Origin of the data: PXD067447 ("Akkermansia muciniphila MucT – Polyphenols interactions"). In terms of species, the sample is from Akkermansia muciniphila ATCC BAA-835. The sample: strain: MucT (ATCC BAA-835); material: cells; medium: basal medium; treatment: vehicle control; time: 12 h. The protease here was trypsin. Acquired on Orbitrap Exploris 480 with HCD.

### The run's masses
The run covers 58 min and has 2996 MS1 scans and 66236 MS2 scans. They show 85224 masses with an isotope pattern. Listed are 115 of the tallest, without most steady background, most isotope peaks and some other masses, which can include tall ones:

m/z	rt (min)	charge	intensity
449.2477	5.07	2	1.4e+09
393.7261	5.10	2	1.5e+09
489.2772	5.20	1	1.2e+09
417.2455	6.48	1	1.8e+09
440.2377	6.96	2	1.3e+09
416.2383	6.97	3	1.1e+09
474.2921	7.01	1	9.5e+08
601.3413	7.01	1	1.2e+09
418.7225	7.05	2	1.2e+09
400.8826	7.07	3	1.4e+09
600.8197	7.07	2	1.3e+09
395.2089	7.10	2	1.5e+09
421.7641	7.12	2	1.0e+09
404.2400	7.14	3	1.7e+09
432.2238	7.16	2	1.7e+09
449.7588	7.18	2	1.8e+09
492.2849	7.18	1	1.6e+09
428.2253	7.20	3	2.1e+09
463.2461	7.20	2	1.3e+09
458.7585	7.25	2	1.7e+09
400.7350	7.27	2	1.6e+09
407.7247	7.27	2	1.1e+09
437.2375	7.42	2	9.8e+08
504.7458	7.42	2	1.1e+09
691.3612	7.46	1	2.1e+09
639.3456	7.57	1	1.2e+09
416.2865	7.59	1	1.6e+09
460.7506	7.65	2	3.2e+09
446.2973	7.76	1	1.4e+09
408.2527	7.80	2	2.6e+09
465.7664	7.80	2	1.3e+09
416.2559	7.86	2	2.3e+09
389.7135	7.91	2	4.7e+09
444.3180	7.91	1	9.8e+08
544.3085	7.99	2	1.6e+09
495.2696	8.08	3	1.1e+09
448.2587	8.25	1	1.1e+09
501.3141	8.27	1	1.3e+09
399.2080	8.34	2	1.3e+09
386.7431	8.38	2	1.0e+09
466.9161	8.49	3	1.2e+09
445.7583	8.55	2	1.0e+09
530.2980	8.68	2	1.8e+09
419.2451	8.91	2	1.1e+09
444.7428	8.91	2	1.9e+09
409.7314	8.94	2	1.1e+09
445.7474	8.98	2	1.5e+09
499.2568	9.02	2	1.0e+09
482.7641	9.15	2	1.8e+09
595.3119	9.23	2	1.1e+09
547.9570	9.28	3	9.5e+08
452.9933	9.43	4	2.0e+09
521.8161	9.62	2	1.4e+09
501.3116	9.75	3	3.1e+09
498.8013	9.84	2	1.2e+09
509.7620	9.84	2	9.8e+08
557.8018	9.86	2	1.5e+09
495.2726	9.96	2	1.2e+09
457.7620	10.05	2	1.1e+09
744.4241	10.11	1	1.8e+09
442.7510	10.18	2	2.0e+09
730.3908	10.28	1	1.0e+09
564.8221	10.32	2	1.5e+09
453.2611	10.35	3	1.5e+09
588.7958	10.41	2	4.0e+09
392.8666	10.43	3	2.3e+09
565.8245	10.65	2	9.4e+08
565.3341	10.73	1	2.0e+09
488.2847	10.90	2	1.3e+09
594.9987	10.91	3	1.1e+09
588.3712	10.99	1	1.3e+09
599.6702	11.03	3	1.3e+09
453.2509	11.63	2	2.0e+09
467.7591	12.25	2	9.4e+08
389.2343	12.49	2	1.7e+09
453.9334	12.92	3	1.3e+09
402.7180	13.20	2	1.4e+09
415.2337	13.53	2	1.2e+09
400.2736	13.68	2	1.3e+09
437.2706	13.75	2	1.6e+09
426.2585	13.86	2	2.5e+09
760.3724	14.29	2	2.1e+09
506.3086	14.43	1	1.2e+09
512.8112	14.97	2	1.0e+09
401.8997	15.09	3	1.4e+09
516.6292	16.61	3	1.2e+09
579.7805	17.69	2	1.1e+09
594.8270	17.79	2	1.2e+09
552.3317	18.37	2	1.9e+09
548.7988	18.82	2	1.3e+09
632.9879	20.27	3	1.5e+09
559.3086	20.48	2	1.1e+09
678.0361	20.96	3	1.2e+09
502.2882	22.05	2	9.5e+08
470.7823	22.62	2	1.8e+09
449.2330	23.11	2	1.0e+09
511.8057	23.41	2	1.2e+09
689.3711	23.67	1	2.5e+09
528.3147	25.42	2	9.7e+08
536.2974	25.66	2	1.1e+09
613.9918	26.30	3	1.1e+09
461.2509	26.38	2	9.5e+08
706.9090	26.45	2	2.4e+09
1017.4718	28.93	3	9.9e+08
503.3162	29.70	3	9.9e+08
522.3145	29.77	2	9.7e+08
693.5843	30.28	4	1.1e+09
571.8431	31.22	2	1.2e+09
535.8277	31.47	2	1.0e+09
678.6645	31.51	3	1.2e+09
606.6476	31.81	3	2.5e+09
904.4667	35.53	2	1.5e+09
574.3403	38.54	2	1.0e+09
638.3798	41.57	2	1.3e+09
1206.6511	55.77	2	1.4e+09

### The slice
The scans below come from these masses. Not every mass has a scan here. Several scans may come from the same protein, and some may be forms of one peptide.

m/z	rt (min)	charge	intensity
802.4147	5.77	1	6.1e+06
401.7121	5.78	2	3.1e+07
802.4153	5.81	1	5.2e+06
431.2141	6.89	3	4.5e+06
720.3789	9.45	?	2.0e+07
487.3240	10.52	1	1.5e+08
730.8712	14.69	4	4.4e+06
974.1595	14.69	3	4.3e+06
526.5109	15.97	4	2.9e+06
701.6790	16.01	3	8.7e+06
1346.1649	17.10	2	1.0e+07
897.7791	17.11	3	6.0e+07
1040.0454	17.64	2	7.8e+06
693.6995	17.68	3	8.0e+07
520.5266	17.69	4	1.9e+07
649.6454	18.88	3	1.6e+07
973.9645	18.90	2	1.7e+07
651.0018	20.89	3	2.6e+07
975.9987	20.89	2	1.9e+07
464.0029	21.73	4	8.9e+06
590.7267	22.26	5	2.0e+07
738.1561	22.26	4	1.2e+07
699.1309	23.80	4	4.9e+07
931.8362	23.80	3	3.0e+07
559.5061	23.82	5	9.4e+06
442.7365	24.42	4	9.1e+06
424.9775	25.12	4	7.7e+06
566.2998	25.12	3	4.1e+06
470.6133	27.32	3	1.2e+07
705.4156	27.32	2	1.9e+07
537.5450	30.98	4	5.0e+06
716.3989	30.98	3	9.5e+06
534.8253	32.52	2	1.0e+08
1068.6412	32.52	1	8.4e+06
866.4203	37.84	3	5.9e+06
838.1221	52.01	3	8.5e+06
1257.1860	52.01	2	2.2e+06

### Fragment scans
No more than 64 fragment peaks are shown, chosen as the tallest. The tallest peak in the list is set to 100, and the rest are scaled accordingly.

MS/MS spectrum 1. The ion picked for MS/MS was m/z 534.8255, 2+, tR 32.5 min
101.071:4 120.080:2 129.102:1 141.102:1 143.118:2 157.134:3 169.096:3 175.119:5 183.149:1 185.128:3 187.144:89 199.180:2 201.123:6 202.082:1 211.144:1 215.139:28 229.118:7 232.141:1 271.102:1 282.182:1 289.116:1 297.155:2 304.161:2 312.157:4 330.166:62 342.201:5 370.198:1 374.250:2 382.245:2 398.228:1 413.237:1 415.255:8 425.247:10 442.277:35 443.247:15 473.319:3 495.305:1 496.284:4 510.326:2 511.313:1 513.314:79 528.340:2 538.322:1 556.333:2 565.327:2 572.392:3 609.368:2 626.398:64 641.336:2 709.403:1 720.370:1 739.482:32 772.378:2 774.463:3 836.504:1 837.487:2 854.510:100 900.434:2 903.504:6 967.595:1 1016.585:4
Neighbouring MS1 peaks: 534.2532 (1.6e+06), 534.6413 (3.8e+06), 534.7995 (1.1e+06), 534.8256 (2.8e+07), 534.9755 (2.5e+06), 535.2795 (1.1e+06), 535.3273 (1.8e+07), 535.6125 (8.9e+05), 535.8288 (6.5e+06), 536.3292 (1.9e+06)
Peaks accounted for: 141.10: int AP-CO, 157.13: int IA-CO, 169.10: int AP, 175.12: y1, 183.15: int PI-CO, 185.13: int IA, 187.14: a2, 201.12: int LD-CO, 211.14: int PI, 215.14: b2, 229.12: int LD, 232.14: y2, 282.18: int IAP, 312.16: b3-H2O, 330.17: b3, 342.20: int LDL, 413.24: int DLIA, 415.26: a4, 442.28: y4, 443.25: b4, 496.28: y5-NH3, 513.31: y5, 528.34: a5, 538.32: b5-H2O, 556.33: b5, 626.40: y6, 739.48: y7, 836.50: y8-H2O, 837.49: y8-NH3, 854.51: y8, 967.60: y9
Sequence: TLDLIAPIGR
Assignment confidence: almost certain, 99%
Alternative assignments: none in contention
Source protein: Transcription termination factor Rho (rho, B2UQ10)

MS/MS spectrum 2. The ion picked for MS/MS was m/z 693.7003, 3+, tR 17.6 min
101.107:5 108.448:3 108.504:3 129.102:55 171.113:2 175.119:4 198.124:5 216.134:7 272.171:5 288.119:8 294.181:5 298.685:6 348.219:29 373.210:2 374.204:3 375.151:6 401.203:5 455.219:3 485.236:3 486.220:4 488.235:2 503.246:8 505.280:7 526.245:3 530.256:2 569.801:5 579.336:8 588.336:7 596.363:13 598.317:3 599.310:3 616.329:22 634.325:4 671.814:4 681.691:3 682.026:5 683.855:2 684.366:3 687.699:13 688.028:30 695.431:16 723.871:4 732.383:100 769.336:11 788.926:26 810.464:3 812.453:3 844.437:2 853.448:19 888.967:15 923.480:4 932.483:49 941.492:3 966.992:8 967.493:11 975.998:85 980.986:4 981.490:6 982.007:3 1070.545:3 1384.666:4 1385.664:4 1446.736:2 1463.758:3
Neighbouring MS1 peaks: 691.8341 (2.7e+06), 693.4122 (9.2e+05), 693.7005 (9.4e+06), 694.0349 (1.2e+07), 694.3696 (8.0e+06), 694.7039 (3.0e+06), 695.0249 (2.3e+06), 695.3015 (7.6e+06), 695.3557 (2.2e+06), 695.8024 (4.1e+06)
Peaks accounted for: 101.11: a1, 175.12: y1, 198.12: b2-H2O, 216.13: b2, 272.17: y2, 288.12: int SAE, 298.69: y5²⁺, 348.22: y6²⁺, 374.20: b4, 375.15: int SSAE, 401.20: int SAEI, 485.24: b5-H2O, 486.22: b5-NH3, 503.25: b5, 505.28: y9²⁺, 569.80: y10²⁺, 579.34: y5-NH3, 588.34: a6, 596.36: y5, 598.32: b6-H2O, 599.31: b6-NH3, 616.33: b6, 634.33: y11²⁺, 683.86: y12²⁺, 687.70: prec-H2O³⁺, 688.03: prec-NH3³⁺, 695.43: y6, 723.87: y13-NH3²⁺, 732.38: y13²⁺, 788.93: y14²⁺, 810.46: y7, 812.45: b8, 844.44: y15-H2O²⁺, 853.45: y15²⁺, 888.97: y16²⁺, 923.48: b9-H2O, 932.48: y17²⁺, 941.49: b9, 966.99: y18-H2O²⁺, 967.49: y18-NH3²⁺, 976.00: y18²⁺, 1070.55: b10, 1384.67: b13, 1385.66: b13 isotope, 1446.74: y13-NH3, 1463.76: y13
Sequence: KSSAEIPVEEAQDVPARPR
Assignment confidence: almost certain, 99%
Alternative assignments: none in contention
Source protein: Transcription termination factor Rho (rho, B2UQ10)

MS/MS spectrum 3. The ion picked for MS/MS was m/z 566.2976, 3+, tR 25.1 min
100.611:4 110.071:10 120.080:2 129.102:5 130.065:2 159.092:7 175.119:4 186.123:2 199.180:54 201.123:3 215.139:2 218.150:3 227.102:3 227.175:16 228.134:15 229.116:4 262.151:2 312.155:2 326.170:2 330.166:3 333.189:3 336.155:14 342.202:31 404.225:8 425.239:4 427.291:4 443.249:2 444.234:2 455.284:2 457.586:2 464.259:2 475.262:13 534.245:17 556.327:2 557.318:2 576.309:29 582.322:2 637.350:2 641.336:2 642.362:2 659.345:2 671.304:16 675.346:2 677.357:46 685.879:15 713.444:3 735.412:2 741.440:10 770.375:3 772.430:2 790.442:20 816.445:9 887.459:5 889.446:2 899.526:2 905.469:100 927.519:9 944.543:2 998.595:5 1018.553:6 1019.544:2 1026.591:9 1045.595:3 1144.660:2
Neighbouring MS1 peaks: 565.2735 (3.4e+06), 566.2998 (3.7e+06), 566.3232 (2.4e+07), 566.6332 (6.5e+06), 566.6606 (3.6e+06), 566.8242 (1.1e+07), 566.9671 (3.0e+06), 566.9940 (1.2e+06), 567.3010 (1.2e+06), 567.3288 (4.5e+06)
Peaks accounted for: 110.07: Imm-H, 120.08: Imm-F, 159.09: Imm-W, 175.12: y1, 336.16: y6²⁺, 464.26: b8²⁺, 534.25: y5, 582.32: b10²⁺, 671.30: y6, 713.44: a7, 741.44: b7, 770.38: y7, 899.53: a8, 927.52: b8, 998.60: a9, 1026.59: b9
Sequence: FGLRPAVWVHGQACR
Assignment confidence: highly likely, 90%
Alternative assignments: none in contention
Source protein: Transcription termination factor Rho (rho, B2UQ10)
Probable co-eluting peptide: INVPEVTKPLSVSDAK [z=3] - 218.15: y2, 228.13: b2, 816.45: y8, 944.54: y9, 1045.60: y10, 1144.66: y11

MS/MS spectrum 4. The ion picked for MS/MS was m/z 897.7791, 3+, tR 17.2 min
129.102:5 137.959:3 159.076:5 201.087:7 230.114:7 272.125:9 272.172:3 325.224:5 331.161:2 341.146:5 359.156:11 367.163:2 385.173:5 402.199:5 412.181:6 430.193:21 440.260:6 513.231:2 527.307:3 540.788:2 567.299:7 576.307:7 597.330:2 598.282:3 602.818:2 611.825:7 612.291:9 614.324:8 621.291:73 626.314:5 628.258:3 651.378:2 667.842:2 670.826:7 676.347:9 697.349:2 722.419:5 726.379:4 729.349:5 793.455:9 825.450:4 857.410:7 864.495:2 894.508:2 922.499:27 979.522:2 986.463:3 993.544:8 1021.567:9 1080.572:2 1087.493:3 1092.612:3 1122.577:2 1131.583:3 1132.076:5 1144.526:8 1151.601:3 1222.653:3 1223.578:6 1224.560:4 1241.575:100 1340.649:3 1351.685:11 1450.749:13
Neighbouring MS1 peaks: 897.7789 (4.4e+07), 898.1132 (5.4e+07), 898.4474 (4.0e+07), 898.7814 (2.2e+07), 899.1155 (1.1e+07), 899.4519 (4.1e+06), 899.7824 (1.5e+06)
Peaks accounted for: 159.08: b2, 201.09: int AE, 230.11: b3, 272.13: int AAE, 272.17: y2, 325.22: int PVK, 331.16: a4, 341.15: b4-H2O, 359.16: b4, 385.17: int PGTE, 402.20: a5, 412.18: b5-H2O, 430.19: b5, 440.26: y4, 513.23: int PGTEQ, 540.79: b11²⁺, 567.30: b12-H2O²⁺, 576.31: b12²⁺, 598.28: int PQTAAE, 602.82: b13-H2O²⁺, 611.83: b13²⁺, 612.29: y12-H2O²⁺, 614.32: y6, 621.29: y12²⁺, 626.31: b7, 628.26: int PGTEQD, 651.38: int PVKPQT, 670.83: y13²⁺, 676.35: b14²⁺, 729.35: y7, 857.41: y8, 979.52: b10, 986.46: y9, 1080.57: b11, 1087.49: y10, 1122.58: y22-H2O²⁺, 1144.53: y11, 1151.60: b12, 1222.65: b13, 1224.56: y12-NH3, 1241.58: y12, 1340.65: y13, 1351.69: b14, 1450.75: b15
Sequence: SAAEAPVKPQTAAEVPGTEQDSSPAPR
Assignment confidence: almost certain, 99%
Alternative assignments: none in contention
Source protein: Transcription termination factor Rho (rho, B2UQ10)

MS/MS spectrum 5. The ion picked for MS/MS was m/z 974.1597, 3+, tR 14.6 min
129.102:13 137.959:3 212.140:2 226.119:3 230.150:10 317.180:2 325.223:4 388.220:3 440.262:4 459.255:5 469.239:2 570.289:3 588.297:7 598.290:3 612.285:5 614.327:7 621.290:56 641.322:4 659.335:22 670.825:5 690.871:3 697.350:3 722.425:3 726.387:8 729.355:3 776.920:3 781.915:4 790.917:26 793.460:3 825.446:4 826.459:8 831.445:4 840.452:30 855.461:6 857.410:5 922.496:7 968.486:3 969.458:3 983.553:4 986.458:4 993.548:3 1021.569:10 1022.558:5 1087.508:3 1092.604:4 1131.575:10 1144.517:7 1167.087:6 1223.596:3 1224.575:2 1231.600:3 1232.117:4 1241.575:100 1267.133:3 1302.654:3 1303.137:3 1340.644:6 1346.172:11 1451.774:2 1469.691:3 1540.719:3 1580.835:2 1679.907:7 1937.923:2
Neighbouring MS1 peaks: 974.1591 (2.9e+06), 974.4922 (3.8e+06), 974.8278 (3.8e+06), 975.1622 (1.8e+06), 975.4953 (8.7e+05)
Compared with scan 4, the neutral mass is about 229.14 Da heavier. Shared peaks include scan 4's y8, y9, y10, y11, y12, y12²⁺, y13 and y13²⁺. Moved by the same mass: scan 4's b2 to 388.22 (b4 here), b3 to 459.26 (b5 here), b4 to 588.30 (b6 here), b5 to 659.34 (b7 here), b7 to 855.46 (b9 here).
Peaks accounted for: 212.14: b2-H2O, 226.12: int PQ, 230.15: b2, 317.18: b3, 325.22: int PVK, 388.22: b4, 440.26: y4, 459.26: b5, 469.24: int PQTAA, 570.29: b6-H2O, 588.30: b6, 612.29: y12-H2O²⁺, 614.33: y6, 621.29: y12²⁺, 641.32: b7-H2O, 659.34: b7, 670.83: y13²⁺, 690.87: b14²⁺, 726.39: b15²⁺, 729.36: y7, 781.92: b16-H2O²⁺, 790.92: b16²⁺, 831.45: b17-H2O²⁺, 840.45: b17²⁺, 855.46: b9, 857.41: y8, 968.49: prec-NH3³⁺, 969.46: y19²⁺, 983.55: b10, 986.46: y9, 1087.51: y10, 1131.58: y22²⁺, 1144.52: y11, 1167.09: y23²⁺, 1231.60: y24²⁺, 1232.12: b25-H2O²⁺, 1241.58: y12, 1267.13: y25²⁺, 1302.65: y26²⁺, 1340.64: y13, 1346.17: y27²⁺, 1451.77: b15, 1469.69: y14, 1540.72: y15, 1580.84: b16, 1679.91: b17, 1937.92: y19
Sequence: TKSAAEAPVKPQTAAEVPGTEQDSSPAPR
Assignment confidence: almost certain, 99%
Alternative assignments: none in contention
Source protein: Transcription termination factor Rho (rho, B2UQ10)

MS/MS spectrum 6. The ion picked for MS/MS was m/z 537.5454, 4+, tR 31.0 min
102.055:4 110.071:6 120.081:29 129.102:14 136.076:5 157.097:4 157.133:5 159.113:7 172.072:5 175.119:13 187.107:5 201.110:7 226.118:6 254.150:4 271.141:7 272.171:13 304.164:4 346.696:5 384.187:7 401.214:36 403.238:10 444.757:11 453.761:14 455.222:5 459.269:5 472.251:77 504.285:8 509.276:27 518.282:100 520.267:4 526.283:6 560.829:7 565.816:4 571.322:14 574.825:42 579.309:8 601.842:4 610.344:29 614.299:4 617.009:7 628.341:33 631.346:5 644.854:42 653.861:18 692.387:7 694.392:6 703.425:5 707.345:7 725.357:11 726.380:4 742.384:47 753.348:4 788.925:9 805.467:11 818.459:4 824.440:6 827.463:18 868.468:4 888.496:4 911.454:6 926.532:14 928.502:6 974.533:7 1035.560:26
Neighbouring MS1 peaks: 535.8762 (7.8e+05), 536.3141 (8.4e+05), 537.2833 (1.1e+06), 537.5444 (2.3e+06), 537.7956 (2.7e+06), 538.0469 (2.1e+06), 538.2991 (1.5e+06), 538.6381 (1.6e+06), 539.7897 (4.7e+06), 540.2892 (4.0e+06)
Peaks accounted for: 102.06: Imm-E, 110.07: Imm-H, 129.10: int GV-CO, 157.10: int GV, 159.11: int SV-CO, 172.07: int NG, 175.12: y1, 187.11: int SV, 201.11: y3²⁺, 271.14: int VNG, 304.16: y2, 346.70: b6²⁺, 384.19: y3-NH3, 401.21: y3, 403.24: b7²⁺, 444.76: b8-H2O²⁺, 453.76: b8²⁺, 455.22: y4-NH3, 472.25: y4, 509.28: b9-H2O²⁺, 518.28: b9²⁺, 526.28: b15³⁺, 565.82: b10-H2O²⁺, 571.32: y5, 574.83: b10²⁺, 610.34: b11²⁺, 628.34: y6, 644.85: b12-H2O²⁺, 653.86: b12²⁺, 692.39: b6, 694.39: b13-H2O²⁺, 725.36: y7-NH3, 742.38: y7, 788.93: b15²⁺, 805.47: b7, 911.45: y9-NH3, 1035.56: b9
Sequence: HDRGILLTEIASVNGVAPER
Assignment confidence: almost certain, 99%
Alternative assignments: none in contention
Source protein: Transcription termination factor Rho (rho, B2UQ10)

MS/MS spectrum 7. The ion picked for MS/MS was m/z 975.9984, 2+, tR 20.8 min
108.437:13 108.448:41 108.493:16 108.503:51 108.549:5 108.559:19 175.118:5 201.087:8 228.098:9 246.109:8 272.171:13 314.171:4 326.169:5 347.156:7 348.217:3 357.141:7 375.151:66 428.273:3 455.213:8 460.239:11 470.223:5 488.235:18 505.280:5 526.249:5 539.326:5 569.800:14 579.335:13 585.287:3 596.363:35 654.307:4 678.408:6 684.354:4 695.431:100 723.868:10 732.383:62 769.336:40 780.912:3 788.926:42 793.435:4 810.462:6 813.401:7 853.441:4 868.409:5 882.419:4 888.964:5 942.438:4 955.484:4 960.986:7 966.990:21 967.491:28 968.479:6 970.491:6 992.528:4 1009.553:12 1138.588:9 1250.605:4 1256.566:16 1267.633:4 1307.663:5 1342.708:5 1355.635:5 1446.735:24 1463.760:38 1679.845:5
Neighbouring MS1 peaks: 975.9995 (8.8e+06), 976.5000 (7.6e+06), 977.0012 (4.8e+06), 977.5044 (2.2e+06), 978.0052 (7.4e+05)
Relative to scan 2, this peptide measures about 128.10 Da lighter. Recurring here: scan 2's y7, y9²⁺, y10²⁺, y13, y13²⁺, y14²⁺, y15²⁺ and y16²⁺. Shifted by that mass: that scan's b4 to 246.11 (b3 here), b5 to 375.15 (b4 here), b6 to 488.24 (b5 here), b8 to 684.35 (b7 here), b9 to 813.40 (b8 here).
Peaks accounted for: 175.12: y1, 201.09: int AE, 228.10: b3-H2O, 246.11: b3, 272.17: y2, 314.17: int AEI, 326.17: int PVE, 347.16: a4, 357.14: b4-H2O, 375.15: b4, 428.27: y3, 455.21: int PVEE, 460.24: a5, 470.22: b5-H2O, 488.24: b5, 505.28: y9²⁺, 526.25: int PVEEA, 569.80: y10²⁺, 579.34: y5-NH3, 585.29: b6, 596.36: y5, 654.31: int PVEEAQ, 678.41: y6-NH3, 684.35: b7, 695.43: y6, 723.87: y13-NH3²⁺, 732.38: y13²⁺, 788.93: y14²⁺, 793.44: y7-NH3, 810.46: y7, 813.40: b8, 853.44: y15²⁺, 888.96: y16²⁺, 942.44: b9, 966.99: prec-H2O²⁺, 967.49: prec-NH3²⁺, 992.53: y9-NH3, 1009.55: y9, 1138.59: y10, 1250.61: y11-NH3, 1256.57: b12, 1267.63: y11, 1355.64: b13, 1446.74: y13-NH3, 1463.76: y13
Sequence: SSAEIPVEEAQDVPARPR
Assignment confidence: almost certain, 99%
Alternative assignments: none in contention
Source protein: Transcription termination factor Rho (rho, B2UQ10)

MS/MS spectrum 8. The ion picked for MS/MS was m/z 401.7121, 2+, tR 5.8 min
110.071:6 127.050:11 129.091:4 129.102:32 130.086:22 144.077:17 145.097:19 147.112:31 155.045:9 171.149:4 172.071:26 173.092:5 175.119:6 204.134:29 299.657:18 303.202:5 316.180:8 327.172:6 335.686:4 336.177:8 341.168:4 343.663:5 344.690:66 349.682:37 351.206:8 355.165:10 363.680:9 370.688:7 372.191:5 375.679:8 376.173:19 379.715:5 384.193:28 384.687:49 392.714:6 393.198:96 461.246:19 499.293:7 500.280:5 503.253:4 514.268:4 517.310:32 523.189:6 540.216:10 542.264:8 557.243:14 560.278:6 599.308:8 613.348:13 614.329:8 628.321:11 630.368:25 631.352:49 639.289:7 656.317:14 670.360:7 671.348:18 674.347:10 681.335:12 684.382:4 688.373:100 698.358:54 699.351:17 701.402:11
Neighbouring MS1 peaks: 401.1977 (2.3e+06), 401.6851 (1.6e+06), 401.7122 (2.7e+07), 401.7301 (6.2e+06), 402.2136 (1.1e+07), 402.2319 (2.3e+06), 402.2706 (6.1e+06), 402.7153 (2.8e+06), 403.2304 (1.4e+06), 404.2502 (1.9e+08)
Peaks accounted for: 129.10: y1-H2O, 130.09: y1-NH3, 144.08: a2, 147.11: y1, 155.05: b2-NH3, 172.07: b2, 316.18: y5²⁺, 335.69: y6-H2O²⁺, 336.18: y6-NH3²⁺, 344.69: y6²⁺, 393.20: prec-NH3²⁺, 500.28: y4-NH3, 517.31: y4, 540.22: b5-NH3, 557.24: b5, 613.35: y5-H2O, 614.33: y5-NH3, 631.35: y5, 639.29: b6-NH3, 656.32: b6, 670.36: y6-H2O, 671.35: y6-NH3, 688.37: y6
Sequence: NGNDRVK
Assignment confidence: almost certain, 99%
Alternative assignments: none in contention
Source protein: Transcription termination factor Rho (rho, B2UQ10)

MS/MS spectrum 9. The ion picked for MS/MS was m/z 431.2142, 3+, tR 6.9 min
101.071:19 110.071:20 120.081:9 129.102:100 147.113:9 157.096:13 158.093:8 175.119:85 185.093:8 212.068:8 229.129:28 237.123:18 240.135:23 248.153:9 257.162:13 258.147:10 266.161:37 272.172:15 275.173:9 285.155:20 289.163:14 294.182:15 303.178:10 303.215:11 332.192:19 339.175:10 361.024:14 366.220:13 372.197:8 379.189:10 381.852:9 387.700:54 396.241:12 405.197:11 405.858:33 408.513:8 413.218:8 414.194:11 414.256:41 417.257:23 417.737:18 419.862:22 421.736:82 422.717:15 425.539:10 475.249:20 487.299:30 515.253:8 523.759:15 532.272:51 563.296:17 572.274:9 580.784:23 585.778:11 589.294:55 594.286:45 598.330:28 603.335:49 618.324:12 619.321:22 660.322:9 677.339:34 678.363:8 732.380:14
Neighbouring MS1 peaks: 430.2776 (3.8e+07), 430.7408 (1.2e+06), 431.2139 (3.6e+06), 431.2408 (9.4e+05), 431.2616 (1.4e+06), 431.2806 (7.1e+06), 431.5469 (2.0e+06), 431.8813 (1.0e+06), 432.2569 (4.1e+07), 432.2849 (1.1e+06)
Peaks accounted for: 120.08: Imm-F, 158.09: y1-NH3, 175.12: y1, 212.07: b2-NH3, 289.16: y2, 417.26: y3, 417.74: y6²⁺, 425.54: prec-NH3³⁺, 475.25: y7²⁺, 523.76: y8-NH3²⁺, 532.27: y8²⁺, 580.78: y9-NH3²⁺, 589.29: y9²⁺, 678.36: y5
Sequence: NNNDRFNKNR
Assignment confidence: almost certain, 99%
Alternative assignments: none in contention
Source protein: Transcription termination factor Rho (rho, B2UQ10)

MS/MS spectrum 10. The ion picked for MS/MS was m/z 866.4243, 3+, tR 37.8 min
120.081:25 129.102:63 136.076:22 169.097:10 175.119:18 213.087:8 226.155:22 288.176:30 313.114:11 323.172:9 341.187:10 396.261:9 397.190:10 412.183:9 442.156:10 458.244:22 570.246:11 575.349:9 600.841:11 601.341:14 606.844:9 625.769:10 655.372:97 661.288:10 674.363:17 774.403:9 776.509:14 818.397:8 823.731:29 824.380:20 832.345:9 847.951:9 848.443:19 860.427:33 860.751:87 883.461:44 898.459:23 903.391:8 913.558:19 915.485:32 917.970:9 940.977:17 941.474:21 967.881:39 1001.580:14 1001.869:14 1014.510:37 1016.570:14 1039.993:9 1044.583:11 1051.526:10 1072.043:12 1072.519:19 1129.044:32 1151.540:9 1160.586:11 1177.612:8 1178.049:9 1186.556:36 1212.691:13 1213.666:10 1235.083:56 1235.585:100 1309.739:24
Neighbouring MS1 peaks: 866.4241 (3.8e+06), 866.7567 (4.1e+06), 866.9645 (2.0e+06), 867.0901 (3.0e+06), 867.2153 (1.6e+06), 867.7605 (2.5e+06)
Peaks accounted for: 120.08: Imm-F, 136.08: Imm-Y, 175.12: y1, 213.09: int PD, 226.16: b2, 288.18: y4²⁺, 323.17: b3-H2O, 341.19: b3, 442.16: int PDND, 458.24: y7²⁺, 570.25: b5, 575.35: y4, 625.77: b11²⁺, 661.29: b12²⁺, 674.36: y11²⁺, 774.40: y13²⁺, 832.35: b7, 847.95: y14²⁺, 860.43: prec-H2O³⁺, 860.75: prec-NH3³⁺, 883.46: y15²⁺, 898.46: y7-NH3, 903.39: b8, 915.49: y7, 940.98: y16²⁺, 941.47: y16²⁺ isotope, 1014.51: y17²⁺, 1129.04: y19²⁺, 1160.59: y9-NH3, 1177.61: y9, 1178.05: y20-NH3²⁺, 1186.56: y20²⁺, 1235.08: y21²⁺, 1235.59: y21²⁺ isotope
Sequence: KPDNDFDAFAEAVYVPQDMIRR
Assignment confidence: almost certain, 99%
Alternative assignments: none in contention
Source protein: Transcription termination factor Rho (rho, B2UQ10)

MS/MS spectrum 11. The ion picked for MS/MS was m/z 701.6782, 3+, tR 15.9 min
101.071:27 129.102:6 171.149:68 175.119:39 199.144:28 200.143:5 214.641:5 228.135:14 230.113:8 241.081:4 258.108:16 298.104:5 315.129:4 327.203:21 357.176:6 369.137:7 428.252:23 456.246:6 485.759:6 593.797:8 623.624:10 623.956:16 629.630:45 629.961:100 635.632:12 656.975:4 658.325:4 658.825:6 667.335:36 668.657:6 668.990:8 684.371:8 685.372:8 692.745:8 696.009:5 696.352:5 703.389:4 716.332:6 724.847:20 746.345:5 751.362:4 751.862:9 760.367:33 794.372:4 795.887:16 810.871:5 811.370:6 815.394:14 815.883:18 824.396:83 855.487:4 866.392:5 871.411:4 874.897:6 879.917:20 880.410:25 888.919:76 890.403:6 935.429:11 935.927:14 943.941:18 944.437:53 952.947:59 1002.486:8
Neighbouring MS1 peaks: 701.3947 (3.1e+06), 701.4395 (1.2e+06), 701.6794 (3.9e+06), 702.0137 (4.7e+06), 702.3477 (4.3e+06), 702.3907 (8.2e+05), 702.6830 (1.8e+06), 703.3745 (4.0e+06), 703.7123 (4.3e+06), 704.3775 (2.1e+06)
Peaks accounted for: 101.07: Imm-Q, 171.15: a2, 175.12: y1, 199.14: b2, 214.64: y3²⁺, 228.14: int VQ, 230.11: int QE-CO, 258.11: int QE, 315.13: int QEG, 327.20: b3, 357.18: int VQE, 428.25: y7²⁺, 456.25: b4, 485.76: y8²⁺, 593.80: y10²⁺, 635.63: y17³⁺, 658.33: y11-H2O²⁺, 658.83: y11-NH3²⁺, 667.34: y11²⁺, 668.66: y18³⁺, 668.99: y18³⁺ isotope, 696.01: prec-NH3³⁺, 716.33: y12-NH3²⁺, 724.85: y12²⁺, 751.36: y13-H2O²⁺, 760.37: y13²⁺, 795.89: y14²⁺, 815.39: y15-H2O²⁺, 815.88: y15-NH3²⁺, 824.40: y15²⁺, 855.49: y7, 879.92: y16-H2O²⁺, 880.41: y16-NH3²⁺, 888.92: y16²⁺, 943.94: y17-H2O²⁺, 944.44: y17-NH3²⁺, 952.95: y17²⁺, 1002.49: y18²⁺
Sequence: VVQEGAADFSEDAAREPRR
Assignment confidence: almost certain, 99%
Alternative assignments: none in contention
Source protein: Transcription termination factor Rho (rho, B2UQ10)

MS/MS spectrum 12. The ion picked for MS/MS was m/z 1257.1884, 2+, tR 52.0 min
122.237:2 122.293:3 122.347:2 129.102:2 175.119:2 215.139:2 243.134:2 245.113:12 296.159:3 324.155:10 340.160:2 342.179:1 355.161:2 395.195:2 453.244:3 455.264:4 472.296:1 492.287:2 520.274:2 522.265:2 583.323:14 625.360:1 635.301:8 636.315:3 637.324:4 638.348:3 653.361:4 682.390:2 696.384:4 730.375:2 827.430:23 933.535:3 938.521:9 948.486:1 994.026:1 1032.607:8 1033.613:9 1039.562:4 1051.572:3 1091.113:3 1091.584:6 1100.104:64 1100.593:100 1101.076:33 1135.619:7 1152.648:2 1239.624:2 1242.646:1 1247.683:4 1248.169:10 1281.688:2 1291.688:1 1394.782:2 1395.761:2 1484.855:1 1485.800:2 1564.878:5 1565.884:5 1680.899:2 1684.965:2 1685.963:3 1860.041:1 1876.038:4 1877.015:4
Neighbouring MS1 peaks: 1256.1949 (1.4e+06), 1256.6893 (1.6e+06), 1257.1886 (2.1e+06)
Peaks accounted for: 175.12: y1, 215.14: a2, 243.13: b2, 296.16: b3-H2O, 324.16: int PPE, 395.20: int APPE, 492.29: y4, 520.27: int PPEPV, 635.30: int PPEPVD, 637.32: b6, 696.38: y6, 938.52: y8, 994.03: y18-H2O²⁺, 1039.56: y9, 1051.57: y19²⁺, 1091.58: y20-NH3²⁺, 1100.10: y20²⁺, 1135.62: y21²⁺, 1152.65: y10, 1247.68: prec-H2O²⁺, 1248.17: prec-NH3²⁺, 1281.69: y11, 1394.78: y12, 1564.88: y14, 1565.88: y14 isotope, 1876.04: y17
Sequence: ELAPPEPVDGLLEITNKGFGFLR isolated at M+1
Assignment confidence: highly likely, 90%
Alternative assignments: none in contention
Source protein: Transcription termination factor Rho (rho, B2UQ10)

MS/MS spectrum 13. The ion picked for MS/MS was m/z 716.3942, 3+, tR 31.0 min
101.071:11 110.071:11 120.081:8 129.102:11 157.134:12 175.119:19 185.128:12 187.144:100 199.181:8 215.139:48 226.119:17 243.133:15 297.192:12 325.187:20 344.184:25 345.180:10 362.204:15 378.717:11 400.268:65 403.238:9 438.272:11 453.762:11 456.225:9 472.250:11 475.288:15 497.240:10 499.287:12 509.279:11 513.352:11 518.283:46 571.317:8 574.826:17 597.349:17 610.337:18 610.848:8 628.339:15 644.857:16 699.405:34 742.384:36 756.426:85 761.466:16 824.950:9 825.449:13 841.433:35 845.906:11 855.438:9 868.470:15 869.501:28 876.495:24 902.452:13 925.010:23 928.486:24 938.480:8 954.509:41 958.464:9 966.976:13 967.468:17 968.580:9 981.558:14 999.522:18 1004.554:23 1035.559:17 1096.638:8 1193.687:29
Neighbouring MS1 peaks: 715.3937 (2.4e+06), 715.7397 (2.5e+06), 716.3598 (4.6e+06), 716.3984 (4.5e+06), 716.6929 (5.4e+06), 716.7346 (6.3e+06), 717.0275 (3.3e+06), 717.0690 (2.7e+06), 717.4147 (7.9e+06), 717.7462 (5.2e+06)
The same neutral mass as scan 6, in a different charge state and at about the same time. The peaks in common include scan 6's b9, b9²⁺, b10²⁺, y1, y4, y5, y6 and y7.
Peaks accounted for: 110.07: Imm-H, 175.12: y1, 325.19: int GVAP, 403.24: b7²⁺, 453.76: b8²⁺, 472.25: y4, 509.28: b9-H2O²⁺, 518.28: b9²⁺, 571.32: y5, 574.83: b10²⁺, 628.34: y6, 644.86: b12-H2O²⁺, 742.38: y7, 928.49: y9, 999.52: y10, 1035.56: b9
Sequence: HDRGILLTEIASVNGVAPER
Assignment confidence: almost certain, 99%
Alternative assignments: none in contention
Source protein: Transcription termination factor Rho (rho, B2UQ10)
Probable co-eluting peptide: TLELDDNDNLQDTFIPKR [z=3] - 215.14: b2, 344.18: b3, 400.27: y3, 513.35: y4, 761.47: y6, 876.50: y7, 1004.55: y8

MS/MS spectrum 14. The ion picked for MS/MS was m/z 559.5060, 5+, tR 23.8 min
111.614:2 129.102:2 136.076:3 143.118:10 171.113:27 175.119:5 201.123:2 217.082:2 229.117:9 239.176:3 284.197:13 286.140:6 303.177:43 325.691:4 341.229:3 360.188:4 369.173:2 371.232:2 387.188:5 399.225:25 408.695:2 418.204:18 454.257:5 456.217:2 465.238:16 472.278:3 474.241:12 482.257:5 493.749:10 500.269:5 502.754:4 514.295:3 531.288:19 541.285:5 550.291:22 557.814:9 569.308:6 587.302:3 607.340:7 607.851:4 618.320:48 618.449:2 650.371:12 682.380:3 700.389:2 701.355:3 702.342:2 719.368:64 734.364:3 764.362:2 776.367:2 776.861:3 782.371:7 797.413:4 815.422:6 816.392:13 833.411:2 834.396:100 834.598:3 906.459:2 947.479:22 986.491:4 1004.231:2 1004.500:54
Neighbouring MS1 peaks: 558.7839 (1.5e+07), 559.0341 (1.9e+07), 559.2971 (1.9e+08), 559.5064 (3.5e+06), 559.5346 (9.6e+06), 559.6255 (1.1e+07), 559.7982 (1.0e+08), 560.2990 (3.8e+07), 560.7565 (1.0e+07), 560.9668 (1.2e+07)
Peaks accounted for: 129.10: b2²⁺, 175.12: y1, 303.18: b8³⁺, 371.23: y3, 454.26: b8²⁺, 514.30: y10²⁺, 557.81: y11²⁺, 569.31: b10²⁺, 607.34: y12²⁺, 618.32: b11-NH3²⁺, 734.36: b14²⁺
Sequence: KKPVEEVPETDGSAIVSGTEAAVKPVR
Assignment confidence: highly likely, 90%
Alternative assignments: none in contention
Source protein: Transcription termination factor Rho (rho, B2UQ10)
Probable co-eluting peptide: LGLDTSLDQR [z=2] - 171.11: b2, 284.20: b3, 418.20: y3, 500.27: b5, 531.29: y4, 587.30: b6, 719.37: y6, 947.48: y8, 1004.50: y9

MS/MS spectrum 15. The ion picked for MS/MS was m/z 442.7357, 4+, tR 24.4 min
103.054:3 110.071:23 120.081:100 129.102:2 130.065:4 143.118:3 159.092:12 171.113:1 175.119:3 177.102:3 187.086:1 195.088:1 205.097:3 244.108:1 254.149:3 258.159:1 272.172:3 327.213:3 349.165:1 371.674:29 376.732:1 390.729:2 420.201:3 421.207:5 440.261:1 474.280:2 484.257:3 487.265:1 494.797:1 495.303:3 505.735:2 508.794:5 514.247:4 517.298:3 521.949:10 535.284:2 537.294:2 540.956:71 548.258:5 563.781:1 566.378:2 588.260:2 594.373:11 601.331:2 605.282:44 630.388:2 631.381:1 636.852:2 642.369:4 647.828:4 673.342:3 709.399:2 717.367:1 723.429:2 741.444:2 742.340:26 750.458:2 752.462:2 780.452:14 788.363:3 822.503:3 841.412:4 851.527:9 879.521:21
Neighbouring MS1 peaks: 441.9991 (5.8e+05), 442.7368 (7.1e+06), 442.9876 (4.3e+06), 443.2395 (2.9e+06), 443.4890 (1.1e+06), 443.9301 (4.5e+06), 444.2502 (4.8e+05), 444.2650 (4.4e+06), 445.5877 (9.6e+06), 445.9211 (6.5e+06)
Compared with scan 3, this peptide measures about 71.04 Da heavier. Recurring here: that scan's b7 and y1. Shifted by that mass, divided by the ion's charge: scan 3's y5 to 605.28, y6 to 742.34, y6²⁺ to 371.67, y7 to 841.41.
Peaks accounted for: 110.07: Imm-H, 120.08: Imm-F, 143.12: int GL-CO, 159.09: Imm-W, 171.11: int GL, 175.12: y1, 177.10: a2, 187.09: b2-H2O, 195.09: int HG, 205.10: b2, 327.21: int GLR, 349.17: y2, 371.67: y6²⁺, 420.20: y3, 421.21: y7²⁺, 474.28: b4, 484.26: y12³⁺, 505.74: y8-NH3²⁺, 514.25: y8²⁺, 521.95: y13³⁺, 540.96: y14³⁺, 548.26: y4, 563.78: y9²⁺, 588.26: y5-NH3, 605.28: y5, 642.37: b6, 647.83: y11²⁺, 717.37: y12-NH3²⁺, 723.43: b7-H2O, 741.44: b7, 742.34: y6, 841.41: y7
Sequence: FGLRPAVWVHGQAC[+71.0371]R
Assignment confidence: highly likely, 90%
Alternative assignments: none in contention
Source protein: Transcription termination factor Rho (rho, B2UQ10)

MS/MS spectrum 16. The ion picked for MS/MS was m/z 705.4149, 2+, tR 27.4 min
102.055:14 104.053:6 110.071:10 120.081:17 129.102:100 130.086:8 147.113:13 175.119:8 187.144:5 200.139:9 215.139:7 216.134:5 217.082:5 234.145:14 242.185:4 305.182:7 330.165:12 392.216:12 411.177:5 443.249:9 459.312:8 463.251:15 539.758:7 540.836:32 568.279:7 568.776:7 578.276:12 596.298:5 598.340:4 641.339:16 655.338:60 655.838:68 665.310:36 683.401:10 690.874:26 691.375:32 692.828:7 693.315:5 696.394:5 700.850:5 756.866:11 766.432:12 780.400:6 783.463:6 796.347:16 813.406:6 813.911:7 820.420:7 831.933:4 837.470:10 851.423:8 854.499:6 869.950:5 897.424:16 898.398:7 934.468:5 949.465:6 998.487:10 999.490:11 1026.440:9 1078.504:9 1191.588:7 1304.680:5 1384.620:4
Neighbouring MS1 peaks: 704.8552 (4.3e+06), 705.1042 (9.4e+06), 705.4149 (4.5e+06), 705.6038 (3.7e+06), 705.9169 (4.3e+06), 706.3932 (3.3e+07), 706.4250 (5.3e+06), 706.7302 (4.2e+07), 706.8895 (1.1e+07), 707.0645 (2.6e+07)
Relative to scan 1, the neutral mass is about 341.18 Da heavier. Recurring here: that scan's b2, b3, b4 and y1. Shifted by that mass: scan 1's y4 to 783.46 (y7 here), y5 to 854.50 (y8 here).
Peaks accounted for: 175.12: y1, 187.14: a2, 215.14: b2, 330.17: b3, 443.25: b4, 540.84: y10²⁺, 766.43: y7-NH3, 783.46: y7, 837.47: y8-NH3, 854.50: y8
Sequence: TLDLIAPIGRGQR
Assignment confidence: highly likely, 90%
Alternative assignments: none in contention
Source protein: Transcription termination factor Rho (rho, B2UQ10)

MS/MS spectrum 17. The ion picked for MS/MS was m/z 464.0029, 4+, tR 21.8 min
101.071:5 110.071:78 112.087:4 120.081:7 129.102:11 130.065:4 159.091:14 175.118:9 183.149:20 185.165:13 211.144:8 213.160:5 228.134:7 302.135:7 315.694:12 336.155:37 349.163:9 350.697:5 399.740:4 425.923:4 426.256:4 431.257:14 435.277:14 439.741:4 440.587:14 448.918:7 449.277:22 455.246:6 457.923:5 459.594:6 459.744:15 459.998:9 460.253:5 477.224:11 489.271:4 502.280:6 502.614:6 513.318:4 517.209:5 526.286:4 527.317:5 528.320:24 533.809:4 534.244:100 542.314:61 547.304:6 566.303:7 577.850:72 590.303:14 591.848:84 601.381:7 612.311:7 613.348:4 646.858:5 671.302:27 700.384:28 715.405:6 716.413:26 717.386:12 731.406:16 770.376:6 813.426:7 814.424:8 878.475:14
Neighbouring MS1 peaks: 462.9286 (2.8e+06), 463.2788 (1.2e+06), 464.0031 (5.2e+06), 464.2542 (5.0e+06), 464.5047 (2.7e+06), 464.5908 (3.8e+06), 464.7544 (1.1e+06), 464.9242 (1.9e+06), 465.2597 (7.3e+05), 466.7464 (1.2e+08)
Relative to scan 3, this peptide measures about 156.11 Da heavier. Recurring here: scan 3's y1, y5, y6, y6²⁺ and y7. Shifted by that mass, divided by the ion's charge: scan 3's b8²⁺ to 542.31 (b9²⁺ here).
Peaks accounted for: 101.07: Imm-Q, 110.07: Imm-H, 112.09: Imm-R-NH3, 120.08: Imm-F, 159.09: Imm-W, 175.12: y1, 315.69: b5²⁺, 336.16: y6²⁺, 349.16: y3, 399.74: b7²⁺, 440.59: b11³⁺, 449.28: b8²⁺, 459.59: b12³⁺, 459.74: prec-NH3⁴⁺, 460.00: prec-NH3⁴⁺ isotope, 460.25: prec-NH3⁴⁺ 2nd isotope, 477.22: y4, 502.28: b13³⁺, 502.61: b13³⁺ isotope, 534.24: y5, 542.31: b9²⁺, 566.30: y15³⁺, 591.85: b10²⁺, 612.31: y11²⁺, 613.35: b5-NH3, 671.30: y6, 770.38: y7
Sequence: RFGLRPAVWVHGQACR
Assignment confidence: almost certain, 99%
Alternative assignments: none in contention
Source protein: Transcription termination factor Rho (rho, B2UQ10)

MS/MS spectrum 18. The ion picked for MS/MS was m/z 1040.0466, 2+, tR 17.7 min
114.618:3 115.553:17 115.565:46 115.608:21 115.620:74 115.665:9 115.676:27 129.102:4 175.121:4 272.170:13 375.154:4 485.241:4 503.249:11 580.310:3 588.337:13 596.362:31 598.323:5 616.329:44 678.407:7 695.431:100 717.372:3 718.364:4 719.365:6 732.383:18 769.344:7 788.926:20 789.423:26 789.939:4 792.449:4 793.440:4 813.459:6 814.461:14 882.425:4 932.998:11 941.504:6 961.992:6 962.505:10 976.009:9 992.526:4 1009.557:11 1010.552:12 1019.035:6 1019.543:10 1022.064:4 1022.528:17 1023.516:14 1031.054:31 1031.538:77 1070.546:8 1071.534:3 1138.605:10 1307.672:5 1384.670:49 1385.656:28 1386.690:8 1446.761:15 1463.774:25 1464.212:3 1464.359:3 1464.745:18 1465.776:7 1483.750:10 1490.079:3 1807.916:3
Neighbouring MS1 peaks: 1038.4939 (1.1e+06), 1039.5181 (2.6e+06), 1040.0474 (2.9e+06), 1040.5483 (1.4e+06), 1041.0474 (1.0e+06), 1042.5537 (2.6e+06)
Same neutral mass as scan 2, at another charge and at about the same time. Recurring here: scan 2's y1, y2, y5, y6, y13, y13²⁺, y14²⁺ and y18²⁺.
Peaks accounted for: 175.12: y1, 272.17: y2, 375.15: int SSAE, 485.24: b5-H2O, 503.25: b5, 588.34: a6, 596.36: y5, 598.32: b6-H2O, 616.33: b6, 678.41: y6-NH3, 695.43: y6, 732.38: y13²⁺, 788.93: y14²⁺, 789.42: y14²⁺ isotope, 792.45: y7-H2O, 793.44: y7-NH3, 941.50: b9, 976.01: y18²⁺, 992.53: y9-NH3, 1009.56: y9, 1010.55: y9 isotope, 1031.05: prec-H2O²⁺, 1031.54: prec-NH3²⁺, 1070.55: b10, 1138.61: y10, 1384.67: b13, 1446.76: y13-NH3, 1463.77: y13, 1483.75: b14, 1807.92: b17
Sequence: KSSAEIPVEEAQDVPARPR
Assignment confidence: almost certain, 99%
Alternative assignments: none in contention
Source protein: Transcription termination factor Rho (rho, B2UQ10)

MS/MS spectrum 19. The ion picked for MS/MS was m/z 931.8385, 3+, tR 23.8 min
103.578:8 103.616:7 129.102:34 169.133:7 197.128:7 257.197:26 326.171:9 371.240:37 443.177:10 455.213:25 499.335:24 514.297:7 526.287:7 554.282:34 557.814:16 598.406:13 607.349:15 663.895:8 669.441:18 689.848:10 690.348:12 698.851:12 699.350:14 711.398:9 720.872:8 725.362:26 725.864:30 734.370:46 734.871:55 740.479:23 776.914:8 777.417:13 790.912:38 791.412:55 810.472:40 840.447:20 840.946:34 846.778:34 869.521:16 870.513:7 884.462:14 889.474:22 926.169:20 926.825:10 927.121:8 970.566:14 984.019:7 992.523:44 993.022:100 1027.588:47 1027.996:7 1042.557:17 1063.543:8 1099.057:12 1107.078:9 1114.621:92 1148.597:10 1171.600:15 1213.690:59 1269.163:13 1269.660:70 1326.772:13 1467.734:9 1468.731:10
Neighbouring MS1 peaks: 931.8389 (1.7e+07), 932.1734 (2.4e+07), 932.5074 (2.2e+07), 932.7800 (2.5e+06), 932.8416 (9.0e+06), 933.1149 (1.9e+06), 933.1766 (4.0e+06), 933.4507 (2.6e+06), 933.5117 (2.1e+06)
The same neutral mass as scan 14, at another charge and at about the same time. Recurring here: that scan's b2²⁺, b14²⁺, y3, y10²⁺, y11²⁺ and y12²⁺.
Peaks accounted for: 129.10: b2²⁺, 169.13: int PV-CO, 197.13: int PV, 257.20: b2, 326.17: int PVE, 371.24: y3, 443.18: int PETD, 455.21: int PVEE, 499.34: y4, 514.30: y10²⁺, 554.28: int PVEEV, 557.81: y11²⁺, 598.41: y5, 607.35: y12²⁺, 663.90: y13²⁺, 669.44: y6, 689.85: b13-H2O²⁺, 690.35: b13-H2O²⁺ isotope, 698.85: b13²⁺, 699.35: b13²⁺ isotope, 711.40: b6, 725.36: b14-H2O²⁺, 725.86: b14-H2O²⁺ isotope, 734.37: b14²⁺, 734.87: b14²⁺ isotope, 740.48: y7, 790.91: b15²⁺, 791.41: b15²⁺ isotope, 810.47: b7, 840.45: b16²⁺, 840.95: b16²⁺ isotope, 869.52: y8, 926.17: prec-NH3³⁺, 970.57: y9, 992.52: y20²⁺, 993.02: y20²⁺ isotope, 1027.59: y10, 1114.62: y11, 1213.69: y12, 1269.16: y25²⁺, 1326.77: y13, 1467.73: b14, 1468.73: b14 isotope
Sequence: KKPVEEVPETDGSAIVSGTEAAVKPVR
Assignment confidence: almost certain, 99%
Alternative assignments: none in contention
Source protein: Transcription termination factor Rho (rho, B2UQ10)

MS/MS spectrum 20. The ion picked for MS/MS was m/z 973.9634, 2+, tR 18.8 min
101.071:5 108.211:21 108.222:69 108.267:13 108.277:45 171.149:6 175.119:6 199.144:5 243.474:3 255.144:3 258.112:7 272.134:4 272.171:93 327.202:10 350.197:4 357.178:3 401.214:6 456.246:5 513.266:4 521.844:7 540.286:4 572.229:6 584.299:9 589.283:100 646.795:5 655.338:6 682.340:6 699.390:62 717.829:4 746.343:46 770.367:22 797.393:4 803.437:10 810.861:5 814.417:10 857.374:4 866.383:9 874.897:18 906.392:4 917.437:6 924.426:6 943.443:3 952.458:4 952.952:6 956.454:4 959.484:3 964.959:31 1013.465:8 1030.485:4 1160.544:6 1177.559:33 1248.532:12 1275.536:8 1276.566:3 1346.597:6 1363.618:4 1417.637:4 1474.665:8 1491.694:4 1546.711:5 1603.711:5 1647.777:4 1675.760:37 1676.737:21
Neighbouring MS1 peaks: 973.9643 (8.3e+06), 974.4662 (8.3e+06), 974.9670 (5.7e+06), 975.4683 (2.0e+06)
Relative to scan 11, the neutral mass is about 156.10 Da lighter. The peaks in common include scan 11's b2, b3, b4 and y1. Shifted by that mass, divided by the ion's charge: that scan's y7 to 699.39 (y6 here), y11²⁺ to 589.28 (y10²⁺ here), y12²⁺ to 646.80 (y11²⁺ here), y14²⁺ to 717.83 (y13²⁺ here), y15²⁺ to 746.34 (y14²⁺ here).
Peaks accounted for: 101.07: Imm-Q, 171.15: a2, 175.12: y1, 199.14: b2, 255.14: y2-NH3, 272.17: y2, 327.20: b3, 357.18: int VQE, 401.21: y3, 456.25: b4, 513.27: b5, 540.29: y4-NH3, 584.30: b6, 589.28: y10²⁺, 646.80: y11²⁺, 655.34: b7, 699.39: y6, 717.83: y13²⁺, 746.34: y14²⁺, 770.37: b8, 797.39: y7-NH3, 810.86: y15²⁺, 814.42: y7, 866.38: y16-NH3²⁺, 874.90: y16²⁺, 917.44: b9, 924.43: y17²⁺, 943.44: y8, 964.96: prec-H2O²⁺, 1013.47: y9-NH3, 1030.49: y9, 1160.54: y10-NH3, 1177.56: y10, 1248.53: b12, 1346.60: y12-NH3, 1363.62: y12, 1417.64: y13-NH3, 1474.67: y14-NH3, 1491.69: y14, 1546.71: b15, 1603.71: y15-NH3, 1675.76: b16
Sequence: VVQEGAADFSEDAAREPR
Assignment confidence: almost certain, 99%
Alternative assignments: none in contention
Source protein: Transcription termination factor Rho (rho, B2UQ10)

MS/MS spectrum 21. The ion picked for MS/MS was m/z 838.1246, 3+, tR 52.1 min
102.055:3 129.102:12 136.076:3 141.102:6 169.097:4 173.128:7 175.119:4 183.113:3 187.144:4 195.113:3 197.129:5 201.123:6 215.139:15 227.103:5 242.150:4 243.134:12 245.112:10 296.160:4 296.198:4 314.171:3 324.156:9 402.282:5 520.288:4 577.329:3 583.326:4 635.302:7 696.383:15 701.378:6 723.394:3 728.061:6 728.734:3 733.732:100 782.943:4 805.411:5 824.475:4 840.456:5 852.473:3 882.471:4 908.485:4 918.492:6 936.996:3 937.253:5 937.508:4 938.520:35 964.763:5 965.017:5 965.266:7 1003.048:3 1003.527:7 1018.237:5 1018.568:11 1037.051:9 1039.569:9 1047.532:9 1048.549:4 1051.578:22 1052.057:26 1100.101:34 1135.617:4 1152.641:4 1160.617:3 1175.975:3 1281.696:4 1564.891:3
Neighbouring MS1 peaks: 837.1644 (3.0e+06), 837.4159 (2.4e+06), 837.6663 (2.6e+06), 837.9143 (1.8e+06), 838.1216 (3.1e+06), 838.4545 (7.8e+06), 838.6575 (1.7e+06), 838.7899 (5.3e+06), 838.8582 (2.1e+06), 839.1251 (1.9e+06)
Peaks accounted for: 102.06: a1, 175.12: y1, 215.14: a2, 243.13: b2, 296.16: b3-H2O, 314.17: b3, 324.16: int PPE, 520.29: y9²⁺, 635.30: int PPEPVD, 696.38: y6, 733.73: y20³⁺, 782.94: y14²⁺, 824.48: y7, 840.46: y15²⁺, 937.51: b18²⁺, 938.52: y8, 1003.05: y18²⁺, 1039.57: y9, 1051.58: y19²⁺, 1100.10: y20²⁺, 1135.62: y21²⁺, 1152.64: y10, 1160.62: b22-H2O²⁺, 1281.70: y11, 1564.89: y14
Sequence: ELAPPEPVDGLLEITNKGFGFLR
Assignment confidence: almost certain, 99%
Alternative assignments: none in contention
Source protein: Transcription termination factor Rho (rho, B2UQ10)

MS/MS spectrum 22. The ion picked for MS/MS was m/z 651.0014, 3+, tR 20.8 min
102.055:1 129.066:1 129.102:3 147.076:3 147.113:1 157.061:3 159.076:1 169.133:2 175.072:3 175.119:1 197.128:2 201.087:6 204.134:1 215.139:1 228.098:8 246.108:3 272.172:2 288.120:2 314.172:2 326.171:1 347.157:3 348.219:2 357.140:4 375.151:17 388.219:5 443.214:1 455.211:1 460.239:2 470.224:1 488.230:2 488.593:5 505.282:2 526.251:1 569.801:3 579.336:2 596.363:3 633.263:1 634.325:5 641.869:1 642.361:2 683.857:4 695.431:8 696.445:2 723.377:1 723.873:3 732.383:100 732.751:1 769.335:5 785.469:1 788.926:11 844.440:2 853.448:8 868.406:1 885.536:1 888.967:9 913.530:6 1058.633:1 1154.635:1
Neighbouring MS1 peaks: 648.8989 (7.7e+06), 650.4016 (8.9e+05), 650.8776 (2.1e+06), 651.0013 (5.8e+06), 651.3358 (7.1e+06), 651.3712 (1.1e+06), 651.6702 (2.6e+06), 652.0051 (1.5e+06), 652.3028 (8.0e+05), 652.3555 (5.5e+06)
Same neutral mass as scan 7, in a different charge state and at about the same time. Recurring here: that scan's y5, y6, y9²⁺, y10²⁺, y13²⁺, y14²⁺, y15²⁺ and y16²⁺.
Peaks accounted for: 102.06: Imm-E, 147.08: a2, 157.06: b2-H2O, 159.08: int SA, 169.13: int PV-CO, 175.07: b2, 175.12: y1, 197.13: int PV, 201.09: int AE, 228.10: b3-H2O, 246.11: b3, 272.17: y2, 288.12: int SAE, 314.17: int AEI, 326.17: int PVE, 347.16: a4, 348.22: y6²⁺, 357.14: b4-H2O, 375.15: b4, 455.21: int PVEE, 460.24: a5, 470.22: b5-H2O, 488.23: b5, 505.28: y9²⁺, 526.25: int PVEEA, 569.80: y10²⁺, 579.34: y5-NH3, 596.36: y5, 634.33: y11²⁺, 683.86: y12²⁺, 695.43: y6, 723.38: y13-H2O²⁺, 723.87: y13-NH3²⁺, 732.38: y13²⁺, 788.93: y14²⁺, 844.44: y15-H2O²⁺, 853.45: y15²⁺, 888.97: y16²⁺
Sequence: SSAEIPVEEAQDVPARPR
Assignment confidence: almost certain, 99%
Alternative assignments: none in contention
Source protein: Transcription termination factor Rho (rho, B2UQ10)
Probable co-eluting peptide: MRIITGLQPSGK [z=2] - 147.11: y1, 204.13: y2, 388.22: y4, 785.47: b7, 913.53: b8, 1154.64: b11

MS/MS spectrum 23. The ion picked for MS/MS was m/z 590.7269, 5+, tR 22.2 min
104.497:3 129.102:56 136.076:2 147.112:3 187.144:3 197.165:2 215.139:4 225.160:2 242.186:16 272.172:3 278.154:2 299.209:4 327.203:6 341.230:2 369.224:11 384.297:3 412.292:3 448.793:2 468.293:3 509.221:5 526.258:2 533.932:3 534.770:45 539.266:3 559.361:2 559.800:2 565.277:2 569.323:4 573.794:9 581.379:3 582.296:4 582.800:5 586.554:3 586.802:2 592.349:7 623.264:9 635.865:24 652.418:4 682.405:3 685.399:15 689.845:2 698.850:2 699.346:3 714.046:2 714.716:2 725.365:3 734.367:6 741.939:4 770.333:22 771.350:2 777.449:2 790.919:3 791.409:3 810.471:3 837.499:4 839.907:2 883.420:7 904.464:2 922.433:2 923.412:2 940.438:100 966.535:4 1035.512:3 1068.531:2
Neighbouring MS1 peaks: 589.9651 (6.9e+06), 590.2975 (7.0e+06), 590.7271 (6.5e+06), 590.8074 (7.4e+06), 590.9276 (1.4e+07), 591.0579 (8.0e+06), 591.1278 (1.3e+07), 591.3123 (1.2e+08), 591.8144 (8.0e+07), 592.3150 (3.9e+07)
Relative to scan 19, this peptide measures about 156.10 Da heavier. The peaks in common include that scan's b2²⁺, b7, b13²⁺, b14²⁺ and b15²⁺. Moved by the same mass, divided by the ion's charge: scan 19's y10²⁺ to 592.35 (y11²⁺ here), y11²⁺ to 635.87 (y12²⁺ here), y12²⁺ to 685.40 (y13²⁺ here), y13²⁺ to 741.94 (y14²⁺ here).
Peaks accounted for: 129.10: b2²⁺, 299.21: int AVK, 448.79: y8²⁺, 592.35: y11²⁺, 635.87: y12²⁺, 685.40: y13²⁺, 689.85: b13-H2O²⁺, 698.85: b13²⁺, 699.35: b13²⁺ isotope, 714.05: y21³⁺, 725.37: b14-H2O²⁺, 734.37: b14²⁺, 741.94: y14²⁺, 790.92: b15²⁺, 810.47: b7
Sequence: KKPVEEVPETDGSAIVSGTEAAVKPVRR
Assignment confidence: highly likely, 90%
Alternative assignments: none in contention
Source protein: Transcription termination factor Rho (rho, B2UQ10)

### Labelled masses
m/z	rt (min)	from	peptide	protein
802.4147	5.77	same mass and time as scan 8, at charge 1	NGNDRVK	rho
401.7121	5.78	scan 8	NGNDRVK	rho
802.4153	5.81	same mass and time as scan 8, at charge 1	NGNDRVK	rho
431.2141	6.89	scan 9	NNNDRFNKNR	rho
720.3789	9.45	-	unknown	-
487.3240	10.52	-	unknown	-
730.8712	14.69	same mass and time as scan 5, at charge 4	TKSAAEAPVKPQTAAEVPGTEQDSSPAPR	rho
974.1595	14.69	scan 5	TKSAAEAPVKPQTAAEVPGTEQDSSPAPR	rho
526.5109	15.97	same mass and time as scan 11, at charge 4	VVQEGAADFSEDAAREPRR	rho
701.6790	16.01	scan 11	VVQEGAADFSEDAAREPRR	rho
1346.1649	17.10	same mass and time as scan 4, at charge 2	SAAEAPVKPQTAAEVPGTEQDSSPAPR	rho
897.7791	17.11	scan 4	SAAEAPVKPQTAAEVPGTEQDSSPAPR	rho
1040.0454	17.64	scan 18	KSSAEIPVEEAQDVPARPR	rho
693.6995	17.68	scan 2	KSSAEIPVEEAQDVPARPR	rho
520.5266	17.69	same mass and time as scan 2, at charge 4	KSSAEIPVEEAQDVPARPR	rho
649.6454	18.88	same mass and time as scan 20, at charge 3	VVQEGAADFSEDAAREPR	rho
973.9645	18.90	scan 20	VVQEGAADFSEDAAREPR	rho
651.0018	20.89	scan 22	SSAEIPVEEAQDVPARPR	rho
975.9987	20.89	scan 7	SSAEIPVEEAQDVPARPR	rho
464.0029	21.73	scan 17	RFGLRPAVWVHGQACR	rho
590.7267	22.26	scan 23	KKPVEEVPETDGSAIVSGTEAAVKPVRR	rho
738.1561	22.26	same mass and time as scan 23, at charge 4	KKPVEEVPETDGSAIVSGTEAAVKPVRR	rho
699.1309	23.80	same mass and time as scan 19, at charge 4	KKPVEEVPETDGSAIVSGTEAAVKPVR	rho
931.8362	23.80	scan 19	KKPVEEVPETDGSAIVSGTEAAVKPVR	rho
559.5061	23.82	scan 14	KKPVEEVPETDGSAIVSGTEAAVKPVR	rho
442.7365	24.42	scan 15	FGLRPAVWVHGQAC[+71.0371]R	rho
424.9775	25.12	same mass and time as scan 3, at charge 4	FGLRPAVWVHGQACR	rho
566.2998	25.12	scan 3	FGLRPAVWVHGQACR	rho
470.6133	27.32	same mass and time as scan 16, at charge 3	TLDLIAPIGRGQR	rho
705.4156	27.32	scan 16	TLDLIAPIGRGQR	rho
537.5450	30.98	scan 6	HDRGILLTEIASVNGVAPER	rho
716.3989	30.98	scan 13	HDRGILLTEIASVNGVAPER	rho
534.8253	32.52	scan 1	TLDLIAPIGR	rho
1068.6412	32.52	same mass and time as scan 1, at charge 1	TLDLIAPIGR	rho
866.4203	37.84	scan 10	KPDNDFDAFAEAVYVPQDMIRR	rho
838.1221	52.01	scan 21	ELAPPEPVDGLLEITNKGFGFLR	rho
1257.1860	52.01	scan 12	ELAPPEPVDGLLEITNKGFGFLR isolated at M+1	rho

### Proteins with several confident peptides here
- Scans 1, 2, 3, 4, 5, 6, 7, 8, 9, 10, 11, 12, 13, 14, 15, 16, 17, 18, 19, 20, 21, 22 and 23: 17 peptides of Transcription termination factor Rho (rho, B2UQ10). These scans cover residues 27-55, 84-102, 108-135, 208-226, 242-251, 262-268, 287-366 and 398-410 of its 659 residues.